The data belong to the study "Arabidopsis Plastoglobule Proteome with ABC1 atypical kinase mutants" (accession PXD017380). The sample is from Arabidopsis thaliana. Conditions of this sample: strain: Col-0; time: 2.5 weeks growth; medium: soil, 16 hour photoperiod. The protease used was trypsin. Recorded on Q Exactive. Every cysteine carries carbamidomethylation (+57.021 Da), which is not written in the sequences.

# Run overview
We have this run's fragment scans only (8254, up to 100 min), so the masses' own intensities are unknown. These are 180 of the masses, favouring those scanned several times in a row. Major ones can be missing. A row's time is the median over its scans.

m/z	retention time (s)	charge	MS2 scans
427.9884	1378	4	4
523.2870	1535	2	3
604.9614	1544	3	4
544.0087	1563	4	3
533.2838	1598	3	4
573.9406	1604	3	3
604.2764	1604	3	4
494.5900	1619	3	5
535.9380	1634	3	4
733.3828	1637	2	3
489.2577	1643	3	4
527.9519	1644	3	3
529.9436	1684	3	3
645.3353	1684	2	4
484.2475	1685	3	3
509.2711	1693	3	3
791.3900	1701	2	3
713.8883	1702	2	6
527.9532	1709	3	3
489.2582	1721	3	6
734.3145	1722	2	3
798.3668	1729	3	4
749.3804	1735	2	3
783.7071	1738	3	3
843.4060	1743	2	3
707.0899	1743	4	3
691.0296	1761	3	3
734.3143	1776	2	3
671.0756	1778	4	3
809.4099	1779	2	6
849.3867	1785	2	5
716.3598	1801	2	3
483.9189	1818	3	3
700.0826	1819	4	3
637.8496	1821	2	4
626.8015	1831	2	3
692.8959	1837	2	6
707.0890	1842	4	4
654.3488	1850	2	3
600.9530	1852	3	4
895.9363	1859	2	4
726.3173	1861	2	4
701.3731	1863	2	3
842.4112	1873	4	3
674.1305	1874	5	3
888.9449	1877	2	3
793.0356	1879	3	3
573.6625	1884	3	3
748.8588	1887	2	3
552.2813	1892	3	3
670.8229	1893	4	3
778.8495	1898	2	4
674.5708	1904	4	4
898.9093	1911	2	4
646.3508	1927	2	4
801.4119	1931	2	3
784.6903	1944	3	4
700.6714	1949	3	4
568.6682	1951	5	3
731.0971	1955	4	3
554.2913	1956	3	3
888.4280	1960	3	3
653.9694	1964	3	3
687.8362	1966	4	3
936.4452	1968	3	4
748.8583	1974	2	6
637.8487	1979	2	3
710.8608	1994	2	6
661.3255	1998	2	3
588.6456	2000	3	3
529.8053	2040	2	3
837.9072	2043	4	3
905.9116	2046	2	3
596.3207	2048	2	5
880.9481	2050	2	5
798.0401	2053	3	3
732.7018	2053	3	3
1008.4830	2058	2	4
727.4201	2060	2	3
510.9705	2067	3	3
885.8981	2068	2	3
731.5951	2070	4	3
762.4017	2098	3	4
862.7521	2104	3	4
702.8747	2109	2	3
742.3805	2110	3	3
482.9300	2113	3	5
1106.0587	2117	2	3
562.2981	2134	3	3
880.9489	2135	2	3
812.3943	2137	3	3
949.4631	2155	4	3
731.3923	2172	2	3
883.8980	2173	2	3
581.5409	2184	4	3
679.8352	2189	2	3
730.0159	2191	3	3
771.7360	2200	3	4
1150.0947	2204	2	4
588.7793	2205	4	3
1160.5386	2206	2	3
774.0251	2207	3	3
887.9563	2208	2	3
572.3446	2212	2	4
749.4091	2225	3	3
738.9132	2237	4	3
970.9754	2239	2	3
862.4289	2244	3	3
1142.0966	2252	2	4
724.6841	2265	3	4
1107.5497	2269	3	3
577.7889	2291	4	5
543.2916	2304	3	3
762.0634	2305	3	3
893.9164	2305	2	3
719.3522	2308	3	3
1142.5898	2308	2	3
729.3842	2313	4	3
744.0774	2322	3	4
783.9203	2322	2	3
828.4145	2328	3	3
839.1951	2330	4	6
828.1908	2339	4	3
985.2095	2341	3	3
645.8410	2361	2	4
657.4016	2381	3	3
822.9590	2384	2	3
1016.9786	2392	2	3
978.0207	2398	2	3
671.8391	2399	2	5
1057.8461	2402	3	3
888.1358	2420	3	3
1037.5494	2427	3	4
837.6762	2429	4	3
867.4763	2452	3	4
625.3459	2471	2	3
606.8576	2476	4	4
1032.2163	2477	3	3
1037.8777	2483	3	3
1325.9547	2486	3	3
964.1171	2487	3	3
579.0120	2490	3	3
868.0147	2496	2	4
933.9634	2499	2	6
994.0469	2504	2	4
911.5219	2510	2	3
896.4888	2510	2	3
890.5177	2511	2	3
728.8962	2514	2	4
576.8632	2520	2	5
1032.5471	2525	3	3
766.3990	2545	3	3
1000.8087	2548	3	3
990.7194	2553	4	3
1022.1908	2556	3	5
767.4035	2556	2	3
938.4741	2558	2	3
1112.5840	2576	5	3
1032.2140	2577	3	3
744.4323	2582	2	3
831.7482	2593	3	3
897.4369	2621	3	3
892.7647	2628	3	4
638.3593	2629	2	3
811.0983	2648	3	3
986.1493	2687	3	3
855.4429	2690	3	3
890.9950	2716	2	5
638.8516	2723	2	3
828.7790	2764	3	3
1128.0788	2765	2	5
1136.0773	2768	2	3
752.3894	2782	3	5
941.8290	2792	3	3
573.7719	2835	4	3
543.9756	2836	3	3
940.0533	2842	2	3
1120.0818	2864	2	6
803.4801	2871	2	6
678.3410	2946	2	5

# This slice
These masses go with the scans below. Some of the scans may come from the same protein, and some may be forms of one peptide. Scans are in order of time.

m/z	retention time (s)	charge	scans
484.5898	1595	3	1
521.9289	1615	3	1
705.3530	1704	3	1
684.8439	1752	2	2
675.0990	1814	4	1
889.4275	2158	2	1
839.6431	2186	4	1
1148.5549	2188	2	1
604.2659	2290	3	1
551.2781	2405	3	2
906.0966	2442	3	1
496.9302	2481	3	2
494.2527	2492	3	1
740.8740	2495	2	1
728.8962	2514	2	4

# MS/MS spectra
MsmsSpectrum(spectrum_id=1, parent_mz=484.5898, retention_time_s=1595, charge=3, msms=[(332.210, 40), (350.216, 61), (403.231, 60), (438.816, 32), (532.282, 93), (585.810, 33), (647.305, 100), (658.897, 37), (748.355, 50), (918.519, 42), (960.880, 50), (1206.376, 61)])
Labelled peaks:
m/z 332.210: b3-H2O
m/z 350.216: b3
m/z 403.231: y3
m/z 532.282: y4
m/z 647.305: y5
m/z 748.355: y6
Proposed peptides:
1. VIHPGVTTDEIDR: very likely, 90%
Source protein: Methionine aminopeptidase 1A (MAP1A, Q9SLN5)

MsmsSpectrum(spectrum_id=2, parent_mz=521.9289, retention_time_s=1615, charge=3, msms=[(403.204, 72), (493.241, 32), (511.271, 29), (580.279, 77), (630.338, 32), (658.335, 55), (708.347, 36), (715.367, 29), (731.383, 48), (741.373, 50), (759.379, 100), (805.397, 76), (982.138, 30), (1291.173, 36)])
Labelled peaks:
m/z 403.204: y7++
m/z 511.271: b5
m/z 580.279: y5
m/z 630.338: a6
m/z 658.335: b6
m/z 708.347: y6
m/z 731.383: a7
m/z 741.373: b7-H2O
m/z 759.379: b7
m/z 805.397: y7
Proposed peptides:
1. GERPAFTPQSGNFR: very likely, 90%
Source protein: Nucleolin 1 (NUCL1, Q9FVQ1)

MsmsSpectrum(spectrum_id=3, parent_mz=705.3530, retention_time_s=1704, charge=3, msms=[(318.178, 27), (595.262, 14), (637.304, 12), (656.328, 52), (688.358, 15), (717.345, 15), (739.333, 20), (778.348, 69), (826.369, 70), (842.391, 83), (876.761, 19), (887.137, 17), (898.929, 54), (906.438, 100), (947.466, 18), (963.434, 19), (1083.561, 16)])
Labelled peaks:
m/z 318.178: b3
m/z 656.328: y18+++
m/z 688.358: b13++
m/z 739.333: y6
m/z 778.348: y14++
m/z 826.369: y7
m/z 842.391: y15++
m/z 898.929: y16++
m/z 906.438: b17++
m/z 963.434: y8
Proposed peptides:
1. FGIIKGTMTTTHSYTGDQR: very likely, 90%
Source protein: Glyceraldehyde-3-phosphate dehydrogenase GAPA1, chloroplastic (GAPA1, P25856) (or a close relative)

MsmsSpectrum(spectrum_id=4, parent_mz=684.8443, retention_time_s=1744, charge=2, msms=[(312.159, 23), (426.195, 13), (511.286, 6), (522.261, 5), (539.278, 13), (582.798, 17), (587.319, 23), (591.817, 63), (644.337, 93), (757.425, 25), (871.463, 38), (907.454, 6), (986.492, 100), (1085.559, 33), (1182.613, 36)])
Labelled peaks:
m/z 587.319: y5
m/z 644.337: y6
m/z 757.425: y7
m/z 871.463: y8
m/z 986.492: y9
m/z 1085.559: y10
m/z 1182.613: y11
Proposed peptides:
1. GEPVDNLGPVDTR: near certain, 99%
Source protein: ATP synthase subunit beta, chloroplastic (atpB, P19366)

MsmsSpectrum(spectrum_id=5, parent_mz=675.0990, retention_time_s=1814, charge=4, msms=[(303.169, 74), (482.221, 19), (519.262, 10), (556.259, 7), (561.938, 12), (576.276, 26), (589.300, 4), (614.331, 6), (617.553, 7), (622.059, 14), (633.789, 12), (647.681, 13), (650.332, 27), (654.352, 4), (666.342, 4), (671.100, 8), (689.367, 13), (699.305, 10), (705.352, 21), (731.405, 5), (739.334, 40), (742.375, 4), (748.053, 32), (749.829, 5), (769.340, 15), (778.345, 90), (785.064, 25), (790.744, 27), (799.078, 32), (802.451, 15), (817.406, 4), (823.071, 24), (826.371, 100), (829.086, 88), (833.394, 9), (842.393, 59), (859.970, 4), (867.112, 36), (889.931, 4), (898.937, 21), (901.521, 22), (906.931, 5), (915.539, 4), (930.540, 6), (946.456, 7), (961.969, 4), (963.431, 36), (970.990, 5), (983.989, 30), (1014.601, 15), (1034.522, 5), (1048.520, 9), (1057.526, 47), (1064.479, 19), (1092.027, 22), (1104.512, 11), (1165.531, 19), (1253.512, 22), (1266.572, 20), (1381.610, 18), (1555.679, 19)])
Compared with scan 3, the neutral mass is about 583.33 Da heavier. Shared peaks include that scan's y6, y7, y8, y14++, y15++ and y16++. Moved by the same mass: scan 3's b3 to 901.521 (b8 here).
Labelled peaks:
m/z 482.221: y8++
m/z 519.262: internal DQKF
m/z 561.938: y15+++
m/z 576.276: y5
m/z 622.059: y22++++
m/z 633.789: y11++
m/z 650.332: y23++++
m/z 699.305: y12++
m/z 705.352: y19+++
m/z 731.405: b6
m/z 739.334: y6
m/z 748.053: y20+++
m/z 749.829: y13++
m/z 769.340: y14-H2O++
m/z 778.345: y14++
m/z 790.744: y21+++
m/z 799.078: b22+++
m/z 826.371: y7
m/z 829.086: y22+++
m/z 833.394: y15-H2O++
m/z 842.393: y15++
m/z 889.931: y16-H2O++
m/z 898.937: y16++
m/z 901.521: b8
m/z 946.456: y17-H2O++
m/z 963.431: y8
m/z 983.989: y18++
m/z 1014.601: b9
m/z 1048.520: y19-H2O++
m/z 1057.526: y19++
m/z 1064.479: y9
m/z 1165.531: y10
m/z 1266.572: y11
m/z 1555.679: y14
Proposed peptides:
1. VLDQKFGIIKGTMTTTHSYTGDQR: near certain, 99%
Source protein: Glyceraldehyde-3-phosphate dehydrogenase GAPA1, chloroplastic (GAPA1, P25856) (or a close relative)

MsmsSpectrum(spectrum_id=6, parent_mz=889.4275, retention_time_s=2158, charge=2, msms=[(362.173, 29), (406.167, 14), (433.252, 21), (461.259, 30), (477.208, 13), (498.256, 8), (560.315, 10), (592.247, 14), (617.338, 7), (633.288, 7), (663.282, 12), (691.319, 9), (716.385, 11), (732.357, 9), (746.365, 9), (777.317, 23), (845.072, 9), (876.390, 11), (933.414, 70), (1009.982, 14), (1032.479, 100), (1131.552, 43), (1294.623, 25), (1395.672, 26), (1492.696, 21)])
Labelled peaks:
m/z 362.173: internal PTY
m/z 406.167: y3
m/z 477.208: y4
m/z 560.315: internal PTYVV
m/z 592.247: y5
m/z 663.282: y6
m/z 746.365: b7
m/z 777.317: y7
m/z 876.390: y8
m/z 933.414: y9
m/z 1032.479: y10
m/z 1131.552: y11
m/z 1294.623: y12
m/z 1395.672: y13
m/z 1492.696: y14
Proposed peptides:
1. GDIPTYVVGVNADAYSH: near certain, 99%
Source protein: Glyceraldehyde-3-phosphate dehydrogenase GAPA1, chloroplastic (GAPA1, P25856)

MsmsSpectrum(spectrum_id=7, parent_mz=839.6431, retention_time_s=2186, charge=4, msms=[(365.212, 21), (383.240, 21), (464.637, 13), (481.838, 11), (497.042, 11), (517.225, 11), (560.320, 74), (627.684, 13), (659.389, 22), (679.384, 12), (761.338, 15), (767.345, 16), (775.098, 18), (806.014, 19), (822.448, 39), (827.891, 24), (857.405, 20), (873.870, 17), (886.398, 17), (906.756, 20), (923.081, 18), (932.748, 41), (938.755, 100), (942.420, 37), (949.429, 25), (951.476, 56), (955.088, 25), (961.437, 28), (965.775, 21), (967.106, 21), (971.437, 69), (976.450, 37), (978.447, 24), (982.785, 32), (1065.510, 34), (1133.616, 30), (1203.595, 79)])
Labelled peaks: -
Proposed peptides: no reliable match

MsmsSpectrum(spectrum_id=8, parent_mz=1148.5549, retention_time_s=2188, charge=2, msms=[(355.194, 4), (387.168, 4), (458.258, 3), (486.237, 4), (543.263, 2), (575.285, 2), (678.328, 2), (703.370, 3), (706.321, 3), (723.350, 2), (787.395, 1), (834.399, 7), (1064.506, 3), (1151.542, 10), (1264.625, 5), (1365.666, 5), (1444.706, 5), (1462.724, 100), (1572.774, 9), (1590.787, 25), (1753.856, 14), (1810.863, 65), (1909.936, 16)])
Labelled peaks:
m/z 387.168: b4
m/z 486.237: b5
m/z 543.263: b6
m/z 575.285: internal PSAVGY
m/z 678.328: a7
m/z 703.370: y6
m/z 706.321: b7
m/z 723.350: y13-NH3++
m/z 787.395: y14-NH3++
m/z 834.399: y7
m/z 1064.506: y9
m/z 1151.542: y10
m/z 1264.625: y11
m/z 1365.666: y12
m/z 1444.706: b14-H2O
m/z 1462.724: y13
m/z 1572.774: y14-H2O
m/z 1590.787: y14
m/z 1753.856: y15
m/z 1810.863: y16
m/z 1909.936: y17
Proposed peptides:
1. MPSAVGYQPTLSTEMGTLQER: near certain, 99%
Source protein: ATP synthase subunit beta, chloroplastic (atpB, P19366)

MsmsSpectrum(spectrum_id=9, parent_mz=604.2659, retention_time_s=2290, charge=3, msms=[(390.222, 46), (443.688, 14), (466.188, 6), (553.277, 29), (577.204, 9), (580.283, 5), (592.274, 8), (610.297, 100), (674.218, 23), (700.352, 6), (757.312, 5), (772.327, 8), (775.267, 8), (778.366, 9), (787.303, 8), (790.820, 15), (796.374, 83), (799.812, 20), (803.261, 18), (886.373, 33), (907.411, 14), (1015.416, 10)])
Labelled peaks:
m/z 553.277: y4
m/z 610.297: y5
m/z 772.327: b6
m/z 778.366: y6-H2O
m/z 790.820: y12-H2O++
m/z 796.374: y6
m/z 799.812: y12++
m/z 886.373: b7
m/z 907.411: y7-H2O
m/z 1015.416: b8
Proposed peptides:
1. VIAWYDNEWGYSQR plus an aluminium ion in place of three protons (+23.958 Da), site not determined: toss-up, 40%
2. something unlisted: toss-up, 60%
Source protein: Glyceraldehyde-3-phosphate dehydrogenase GAPA1, chloroplastic (GAPA1, P25856) (or a close relative), if the peptide is right

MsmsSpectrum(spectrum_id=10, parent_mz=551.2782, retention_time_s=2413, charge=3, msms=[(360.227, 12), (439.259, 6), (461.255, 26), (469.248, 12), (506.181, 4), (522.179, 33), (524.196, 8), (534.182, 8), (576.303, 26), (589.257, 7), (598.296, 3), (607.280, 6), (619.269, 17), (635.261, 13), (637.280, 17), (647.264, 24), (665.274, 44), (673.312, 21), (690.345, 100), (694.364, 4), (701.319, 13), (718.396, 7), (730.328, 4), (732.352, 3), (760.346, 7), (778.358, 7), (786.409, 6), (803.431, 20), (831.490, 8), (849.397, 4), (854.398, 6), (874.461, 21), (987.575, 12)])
Labelled peaks:
m/z 360.227: y4
m/z 439.259: internal PLDI
m/z 534.182: b5-H2O
m/z 576.303: y6
m/z 637.280: a6
m/z 647.264: b6-H2O
m/z 665.274: b6
m/z 673.312: y7-NH3
m/z 690.345: y7
m/z 760.346: b7-H2O
m/z 778.358: b7
m/z 786.409: y8-NH3
m/z 803.431: y8
m/z 849.397: b8
m/z 874.461: y9
Proposed peptides:
1. DSPLDIIAINDTGGVK + an aluminium ion in place of three protons (+23.958 Da) (site open): toss-up, 40%
2. something unlisted: toss-up, 60%
Source protein: Glyceraldehyde-3-phosphate dehydrogenase GAPA1, chloroplastic (GAPA1, P25856), if the peptide is right

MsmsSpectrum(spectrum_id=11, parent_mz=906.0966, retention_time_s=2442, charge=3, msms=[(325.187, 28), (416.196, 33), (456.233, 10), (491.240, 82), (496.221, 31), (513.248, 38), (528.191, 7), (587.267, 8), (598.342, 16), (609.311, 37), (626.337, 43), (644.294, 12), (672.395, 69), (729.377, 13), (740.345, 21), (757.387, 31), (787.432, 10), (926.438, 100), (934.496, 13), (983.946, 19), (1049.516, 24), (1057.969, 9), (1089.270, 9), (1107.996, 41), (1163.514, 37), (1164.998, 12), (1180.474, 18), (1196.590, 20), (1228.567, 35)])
Labelled peaks:
m/z 672.395: y6
m/z 787.432: y7
m/z 926.438: y16++
m/z 934.496: y8
m/z 983.946: y17++
m/z 1049.516: y9
m/z 1107.996: y19++
m/z 1163.514: y20-NH3++
m/z 1196.590: y10
m/z 1228.567: y21++
Proposed peptides:
1. LFIQTM(ox)DPADEDKFDFDPLDVTK: very likely, 90%
Source protein: Catalase-3 (CAT3, Q42547)

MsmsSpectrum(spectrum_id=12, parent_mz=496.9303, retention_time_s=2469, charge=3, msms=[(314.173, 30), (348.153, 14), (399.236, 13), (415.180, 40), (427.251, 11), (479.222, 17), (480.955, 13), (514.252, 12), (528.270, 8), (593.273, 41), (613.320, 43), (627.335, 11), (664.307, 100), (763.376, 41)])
Labelled peaks:
m/z 314.173: b3
m/z 348.153: y2-NH3
m/z 427.251: b4
m/z 479.222: y3
m/z 593.273: y4
m/z 613.320: b6
m/z 664.307: y5
m/z 763.376: y6
Proposed peptides:
1. VVDLADIVANNW(diox)K: very likely, 85%
2. something unlisted: long shot, 15%
Source protein: Glyceraldehyde-3-phosphate dehydrogenase GAPA1, chloroplastic (GAPA1, P25856) (or a close relative)

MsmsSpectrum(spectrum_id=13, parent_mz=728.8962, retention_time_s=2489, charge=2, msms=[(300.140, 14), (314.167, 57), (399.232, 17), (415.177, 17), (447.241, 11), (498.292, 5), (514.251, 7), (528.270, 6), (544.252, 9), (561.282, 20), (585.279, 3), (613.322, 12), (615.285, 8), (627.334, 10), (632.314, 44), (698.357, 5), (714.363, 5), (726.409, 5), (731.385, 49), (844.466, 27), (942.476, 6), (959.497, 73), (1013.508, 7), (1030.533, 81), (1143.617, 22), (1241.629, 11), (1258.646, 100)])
Against scan 12, this peptide measures about 31.99 Da lighter. The peaks in common include scan 12's b3 and b6. Moved by the same mass: scan 12's y3 to 447.241, y4 to 561.282, y5 to 632.314, y6 to 731.385.
Labelled peaks:
m/z 314.167: b3
m/z 447.241: y3
m/z 498.292: b5
m/z 544.252: y4-NH3
m/z 561.282: y4
m/z 613.322: b6
m/z 615.285: y5-NH3
m/z 632.314: y5
m/z 714.363: y6-NH3
m/z 726.409: b7
m/z 731.385: y6
m/z 844.466: y7
m/z 942.476: y8-NH3
m/z 959.497: y8
m/z 1013.508: y9-NH3
m/z 1030.533: y9
m/z 1143.617: y10
m/z 1241.629: y11-NH3
m/z 1258.646: y11
Proposed peptides:
1. VVDLADIVANNWK: near certain, 99%
Source protein: Glyceraldehyde-3-phosphate dehydrogenase GAPA1, chloroplastic (GAPA1, P25856) (or a close relative)

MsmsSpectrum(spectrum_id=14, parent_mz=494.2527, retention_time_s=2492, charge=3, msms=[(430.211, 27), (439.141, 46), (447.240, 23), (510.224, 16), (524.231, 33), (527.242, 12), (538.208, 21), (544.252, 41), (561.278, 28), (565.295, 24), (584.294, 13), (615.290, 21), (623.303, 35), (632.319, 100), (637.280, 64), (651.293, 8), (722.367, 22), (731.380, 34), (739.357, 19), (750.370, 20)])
Against scan 13, the neutral mass is about 23.96 Da heavier. The peaks in common include that scan's y3, y4, y5 and y6. Shifted by that mass: that scan's b6 to 637.280, b7 to 750.370.
Labelled peaks:
m/z 430.211: y3-NH3
m/z 439.141: internal DLAD(al)
m/z 447.240: y3
m/z 544.252: y4-NH3
m/z 561.278: y4
m/z 584.294: y10++
m/z 615.290: y5-NH3
m/z 632.319: y5
m/z 637.280: b6
m/z 722.367: a7
m/z 731.380: y6
m/z 750.370: b7
Proposed peptides:
1. VVDLADIVANNWK plus an aluminium ion in place of three protons (+23.958 Da), site not determined: very likely, 90%
Source protein: Glyceraldehyde-3-phosphate dehydrogenase GAPA1, chloroplastic (GAPA1, P25856) (or a close relative)

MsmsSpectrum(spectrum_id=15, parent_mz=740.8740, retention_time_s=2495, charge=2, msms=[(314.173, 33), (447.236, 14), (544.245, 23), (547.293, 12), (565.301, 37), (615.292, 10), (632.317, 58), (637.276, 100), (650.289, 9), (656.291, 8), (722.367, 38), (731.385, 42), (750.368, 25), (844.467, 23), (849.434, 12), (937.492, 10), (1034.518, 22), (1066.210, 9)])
Labelled peaks:
m/z 314.173: b3
m/z 447.236: y3
m/z 544.245: y4-NH3
m/z 615.292: y5-NH3
m/z 632.317: y5
m/z 637.276: b6
m/z 722.367: a7
m/z 731.385: y6
m/z 750.368: b7
m/z 844.467: y7
m/z 849.434: b8
m/z 1034.518: b10
Proposed peptides:
1. VVDLADIVANNWK + an aluminium ion in place of three protons (+23.958 Da) (site open): toss-up, 40%
2. something unlisted: toss-up, 60%
Source protein: Glyceraldehyde-3-phosphate dehydrogenase GAPA1, chloroplastic (GAPA1, P25856) (or a close relative), if the peptide is right

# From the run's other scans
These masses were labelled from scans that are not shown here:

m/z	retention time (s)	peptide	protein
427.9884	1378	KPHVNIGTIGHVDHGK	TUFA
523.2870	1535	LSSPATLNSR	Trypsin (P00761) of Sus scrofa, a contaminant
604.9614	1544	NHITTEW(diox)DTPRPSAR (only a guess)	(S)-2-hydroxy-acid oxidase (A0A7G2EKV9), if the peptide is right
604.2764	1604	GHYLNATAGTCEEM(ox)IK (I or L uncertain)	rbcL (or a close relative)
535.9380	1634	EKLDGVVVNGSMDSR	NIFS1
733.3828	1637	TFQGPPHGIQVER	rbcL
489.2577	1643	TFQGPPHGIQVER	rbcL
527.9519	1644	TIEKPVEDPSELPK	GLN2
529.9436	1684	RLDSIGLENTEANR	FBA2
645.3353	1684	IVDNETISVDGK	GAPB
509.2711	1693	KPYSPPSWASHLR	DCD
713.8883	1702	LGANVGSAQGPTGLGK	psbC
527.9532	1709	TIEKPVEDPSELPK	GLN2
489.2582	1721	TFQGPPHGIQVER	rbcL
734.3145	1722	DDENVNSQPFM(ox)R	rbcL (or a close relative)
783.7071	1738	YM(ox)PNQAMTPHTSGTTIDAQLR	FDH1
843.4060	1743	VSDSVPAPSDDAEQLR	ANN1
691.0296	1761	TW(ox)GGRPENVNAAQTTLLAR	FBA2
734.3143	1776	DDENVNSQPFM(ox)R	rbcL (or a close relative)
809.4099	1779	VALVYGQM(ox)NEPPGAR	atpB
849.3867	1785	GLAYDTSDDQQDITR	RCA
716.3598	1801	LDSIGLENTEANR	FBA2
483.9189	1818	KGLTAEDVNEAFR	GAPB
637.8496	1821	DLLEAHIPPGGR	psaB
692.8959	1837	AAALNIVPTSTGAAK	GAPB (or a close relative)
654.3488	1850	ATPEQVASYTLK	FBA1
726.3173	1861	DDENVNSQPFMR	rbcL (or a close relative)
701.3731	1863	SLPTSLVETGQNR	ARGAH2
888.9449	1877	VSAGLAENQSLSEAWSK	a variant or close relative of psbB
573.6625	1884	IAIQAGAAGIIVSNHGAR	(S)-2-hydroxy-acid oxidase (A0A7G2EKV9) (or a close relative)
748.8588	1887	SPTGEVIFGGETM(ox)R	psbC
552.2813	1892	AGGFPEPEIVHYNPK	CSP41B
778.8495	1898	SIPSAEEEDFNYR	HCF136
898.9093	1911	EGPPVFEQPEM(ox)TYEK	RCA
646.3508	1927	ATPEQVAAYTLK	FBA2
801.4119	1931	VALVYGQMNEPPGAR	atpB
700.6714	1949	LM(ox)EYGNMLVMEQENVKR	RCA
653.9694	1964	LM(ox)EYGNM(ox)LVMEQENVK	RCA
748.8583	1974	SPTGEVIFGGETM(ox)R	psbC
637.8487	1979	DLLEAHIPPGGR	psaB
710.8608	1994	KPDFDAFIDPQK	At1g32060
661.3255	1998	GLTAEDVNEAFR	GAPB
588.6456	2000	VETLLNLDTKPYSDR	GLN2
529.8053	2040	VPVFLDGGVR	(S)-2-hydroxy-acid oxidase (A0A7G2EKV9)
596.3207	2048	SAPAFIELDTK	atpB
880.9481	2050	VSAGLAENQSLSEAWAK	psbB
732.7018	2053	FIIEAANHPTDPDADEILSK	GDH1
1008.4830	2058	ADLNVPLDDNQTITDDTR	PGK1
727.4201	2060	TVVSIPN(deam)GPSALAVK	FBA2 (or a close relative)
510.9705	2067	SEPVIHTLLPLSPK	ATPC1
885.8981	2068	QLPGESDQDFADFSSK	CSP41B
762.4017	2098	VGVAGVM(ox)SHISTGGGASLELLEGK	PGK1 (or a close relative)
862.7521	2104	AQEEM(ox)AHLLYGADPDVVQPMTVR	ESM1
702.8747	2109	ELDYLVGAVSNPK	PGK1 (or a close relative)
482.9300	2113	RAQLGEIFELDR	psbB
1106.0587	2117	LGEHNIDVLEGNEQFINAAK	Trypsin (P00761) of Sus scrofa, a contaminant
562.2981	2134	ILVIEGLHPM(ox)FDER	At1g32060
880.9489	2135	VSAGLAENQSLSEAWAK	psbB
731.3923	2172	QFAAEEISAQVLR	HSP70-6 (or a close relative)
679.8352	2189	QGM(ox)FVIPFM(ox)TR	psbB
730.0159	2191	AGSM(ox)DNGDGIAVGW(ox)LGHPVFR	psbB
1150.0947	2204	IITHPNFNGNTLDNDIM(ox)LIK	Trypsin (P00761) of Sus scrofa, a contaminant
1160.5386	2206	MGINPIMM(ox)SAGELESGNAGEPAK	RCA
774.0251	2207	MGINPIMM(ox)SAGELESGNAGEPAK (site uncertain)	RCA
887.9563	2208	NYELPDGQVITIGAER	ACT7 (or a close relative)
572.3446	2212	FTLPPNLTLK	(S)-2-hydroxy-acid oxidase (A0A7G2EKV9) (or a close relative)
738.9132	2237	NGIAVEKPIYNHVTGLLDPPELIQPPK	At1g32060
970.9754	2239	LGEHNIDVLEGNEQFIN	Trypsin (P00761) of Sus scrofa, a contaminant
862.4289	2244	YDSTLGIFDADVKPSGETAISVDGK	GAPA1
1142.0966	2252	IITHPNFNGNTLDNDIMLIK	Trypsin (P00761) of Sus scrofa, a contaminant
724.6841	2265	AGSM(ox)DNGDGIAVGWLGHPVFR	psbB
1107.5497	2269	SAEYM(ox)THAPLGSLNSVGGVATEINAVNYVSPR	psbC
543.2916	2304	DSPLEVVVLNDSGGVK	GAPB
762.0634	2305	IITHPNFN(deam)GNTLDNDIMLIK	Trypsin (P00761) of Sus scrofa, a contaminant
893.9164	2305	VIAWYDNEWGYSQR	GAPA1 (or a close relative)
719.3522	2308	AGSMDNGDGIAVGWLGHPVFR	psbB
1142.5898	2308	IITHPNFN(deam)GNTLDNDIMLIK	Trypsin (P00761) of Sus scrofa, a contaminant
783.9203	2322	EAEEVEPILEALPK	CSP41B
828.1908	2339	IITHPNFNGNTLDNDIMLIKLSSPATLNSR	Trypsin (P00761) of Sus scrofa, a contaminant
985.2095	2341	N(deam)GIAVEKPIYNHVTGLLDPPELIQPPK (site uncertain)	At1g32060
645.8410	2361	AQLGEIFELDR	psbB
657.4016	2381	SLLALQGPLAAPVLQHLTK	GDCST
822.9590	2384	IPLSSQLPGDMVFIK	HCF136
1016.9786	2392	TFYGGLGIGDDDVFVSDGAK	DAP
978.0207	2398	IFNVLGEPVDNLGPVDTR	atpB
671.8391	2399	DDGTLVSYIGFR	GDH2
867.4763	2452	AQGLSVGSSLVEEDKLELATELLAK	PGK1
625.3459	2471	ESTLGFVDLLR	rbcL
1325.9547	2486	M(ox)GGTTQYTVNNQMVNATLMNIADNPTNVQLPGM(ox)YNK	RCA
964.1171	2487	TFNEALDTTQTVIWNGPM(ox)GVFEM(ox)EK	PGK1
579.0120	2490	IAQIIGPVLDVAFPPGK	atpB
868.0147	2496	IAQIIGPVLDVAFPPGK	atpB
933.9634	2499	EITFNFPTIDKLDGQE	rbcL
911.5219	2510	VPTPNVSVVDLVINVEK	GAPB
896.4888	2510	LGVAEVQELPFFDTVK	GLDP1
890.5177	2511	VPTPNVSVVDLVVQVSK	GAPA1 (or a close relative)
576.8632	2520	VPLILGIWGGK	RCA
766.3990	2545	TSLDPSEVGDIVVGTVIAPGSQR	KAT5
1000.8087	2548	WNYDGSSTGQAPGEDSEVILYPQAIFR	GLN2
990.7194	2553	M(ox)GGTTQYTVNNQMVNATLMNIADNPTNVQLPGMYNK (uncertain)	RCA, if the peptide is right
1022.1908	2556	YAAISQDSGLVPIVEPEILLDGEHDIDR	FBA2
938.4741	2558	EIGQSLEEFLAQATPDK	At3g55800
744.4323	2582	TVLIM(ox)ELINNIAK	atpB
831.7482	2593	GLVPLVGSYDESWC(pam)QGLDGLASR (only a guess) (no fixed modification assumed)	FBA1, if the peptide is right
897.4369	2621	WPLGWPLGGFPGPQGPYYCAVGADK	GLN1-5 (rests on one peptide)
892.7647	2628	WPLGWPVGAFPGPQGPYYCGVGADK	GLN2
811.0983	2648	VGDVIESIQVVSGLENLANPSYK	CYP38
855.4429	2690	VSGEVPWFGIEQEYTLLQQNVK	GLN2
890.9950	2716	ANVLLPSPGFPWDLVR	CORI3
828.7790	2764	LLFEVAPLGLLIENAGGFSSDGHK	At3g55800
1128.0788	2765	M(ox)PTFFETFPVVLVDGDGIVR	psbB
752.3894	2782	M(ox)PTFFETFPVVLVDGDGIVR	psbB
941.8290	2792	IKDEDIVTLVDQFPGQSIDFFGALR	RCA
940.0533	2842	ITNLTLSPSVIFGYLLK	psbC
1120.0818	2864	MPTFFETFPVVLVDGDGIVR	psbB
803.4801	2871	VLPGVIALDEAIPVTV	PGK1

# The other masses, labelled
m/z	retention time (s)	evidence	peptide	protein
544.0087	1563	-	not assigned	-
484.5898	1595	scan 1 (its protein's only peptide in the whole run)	VIHPGVTTDEIDR	MAP1A (rests on one peptide)
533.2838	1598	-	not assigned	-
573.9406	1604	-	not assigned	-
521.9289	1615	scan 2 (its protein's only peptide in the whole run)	GERPAFTPQSGNFR	NUCL1 (rests on one peptide)
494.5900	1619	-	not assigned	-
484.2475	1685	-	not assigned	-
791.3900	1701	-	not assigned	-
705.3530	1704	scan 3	FGIIKGTMTTTHSYTGDQR	GAPA1 (or a close relative)
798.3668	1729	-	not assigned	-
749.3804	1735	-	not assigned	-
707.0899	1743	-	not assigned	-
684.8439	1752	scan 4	GEPVDNLGPVDTR	atpB
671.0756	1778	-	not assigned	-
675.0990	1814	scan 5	VLDQKFGIIKGTMTTTHSYTGDQR	GAPA1 (or a close relative)
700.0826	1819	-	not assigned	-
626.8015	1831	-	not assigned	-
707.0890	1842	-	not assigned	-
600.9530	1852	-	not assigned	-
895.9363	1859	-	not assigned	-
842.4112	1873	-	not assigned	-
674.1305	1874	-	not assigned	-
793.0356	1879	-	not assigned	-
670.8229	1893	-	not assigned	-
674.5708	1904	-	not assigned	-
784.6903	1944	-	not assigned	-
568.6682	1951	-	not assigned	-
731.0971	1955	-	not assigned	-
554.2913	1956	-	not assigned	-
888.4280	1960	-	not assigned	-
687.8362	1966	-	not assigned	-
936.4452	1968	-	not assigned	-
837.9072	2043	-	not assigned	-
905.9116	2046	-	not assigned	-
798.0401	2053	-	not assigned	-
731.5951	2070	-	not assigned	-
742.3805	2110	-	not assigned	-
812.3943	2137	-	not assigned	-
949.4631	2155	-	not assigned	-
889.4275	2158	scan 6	GDIPTYVVGVNADAYSH	GAPA1
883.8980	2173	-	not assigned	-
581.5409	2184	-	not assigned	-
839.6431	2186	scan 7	not assigned	-
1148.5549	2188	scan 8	MPSAVGYQPTLSTEMGTLQER	atpB
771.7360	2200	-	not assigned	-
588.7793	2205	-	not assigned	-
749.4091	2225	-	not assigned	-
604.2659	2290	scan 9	VIAWYDNEWGYSQR and an aluminium ion in place of three protons (+23.958 Da), position not fixed by the fragments (only a guess)	GAPA1 (or a close relative), if the peptide is right
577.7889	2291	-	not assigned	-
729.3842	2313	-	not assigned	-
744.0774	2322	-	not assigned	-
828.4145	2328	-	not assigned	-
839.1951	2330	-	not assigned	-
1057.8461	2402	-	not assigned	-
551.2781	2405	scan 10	DSPLDIIAINDTGGVK with an aluminium ion in place of three protons (+23.958 Da); the site is not settled (only a guess)	GAPA1, if the peptide is right
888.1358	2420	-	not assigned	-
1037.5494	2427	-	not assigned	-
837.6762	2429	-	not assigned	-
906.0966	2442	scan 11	LFIQTM(ox)DPADEDKFDFDPLDVTK	CAT3
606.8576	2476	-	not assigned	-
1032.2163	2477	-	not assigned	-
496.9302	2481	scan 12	VVDLADIVANNW(diox)K	GAPA1 (or a close relative)
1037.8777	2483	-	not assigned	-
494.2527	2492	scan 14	VVDLADIVANNWK with an aluminium ion in place of three protons (+23.958 Da) (unlocalised)	GAPA1 (or a close relative)
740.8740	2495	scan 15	VVDLADIVANNWK with an aluminium ion in place of three protons (+23.958 Da); the site is not settled (only a guess)	GAPA1 (or a close relative), if the peptide is right
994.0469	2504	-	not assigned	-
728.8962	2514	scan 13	VVDLADIVANNWK	GAPA1 (or a close relative)
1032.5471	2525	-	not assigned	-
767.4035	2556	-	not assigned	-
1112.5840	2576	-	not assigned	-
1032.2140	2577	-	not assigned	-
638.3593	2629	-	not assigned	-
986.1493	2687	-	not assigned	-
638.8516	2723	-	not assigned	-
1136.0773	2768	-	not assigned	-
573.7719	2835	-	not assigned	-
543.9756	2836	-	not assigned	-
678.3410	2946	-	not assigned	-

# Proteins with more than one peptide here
- Scans 3, 5, 6, 12, 13 and 14: 4 peptides of Glyceraldehyde-3-phosphate dehydrogenase GAPA1, chloroplastic (GAPA1, P25856). These scans cover residues 187-203, 224-247 and 384-396 of its 396 residues. 3 of the peptides could also come from a close relative. Scans 9, 10 and 15 may belong here too.
- Scans 4 and 8: 2 peptides of ATP synthase subunit beta, chloroplastic (atpB, P19366). These scans cover residues 115-127 and 292-312 of its 498 residues.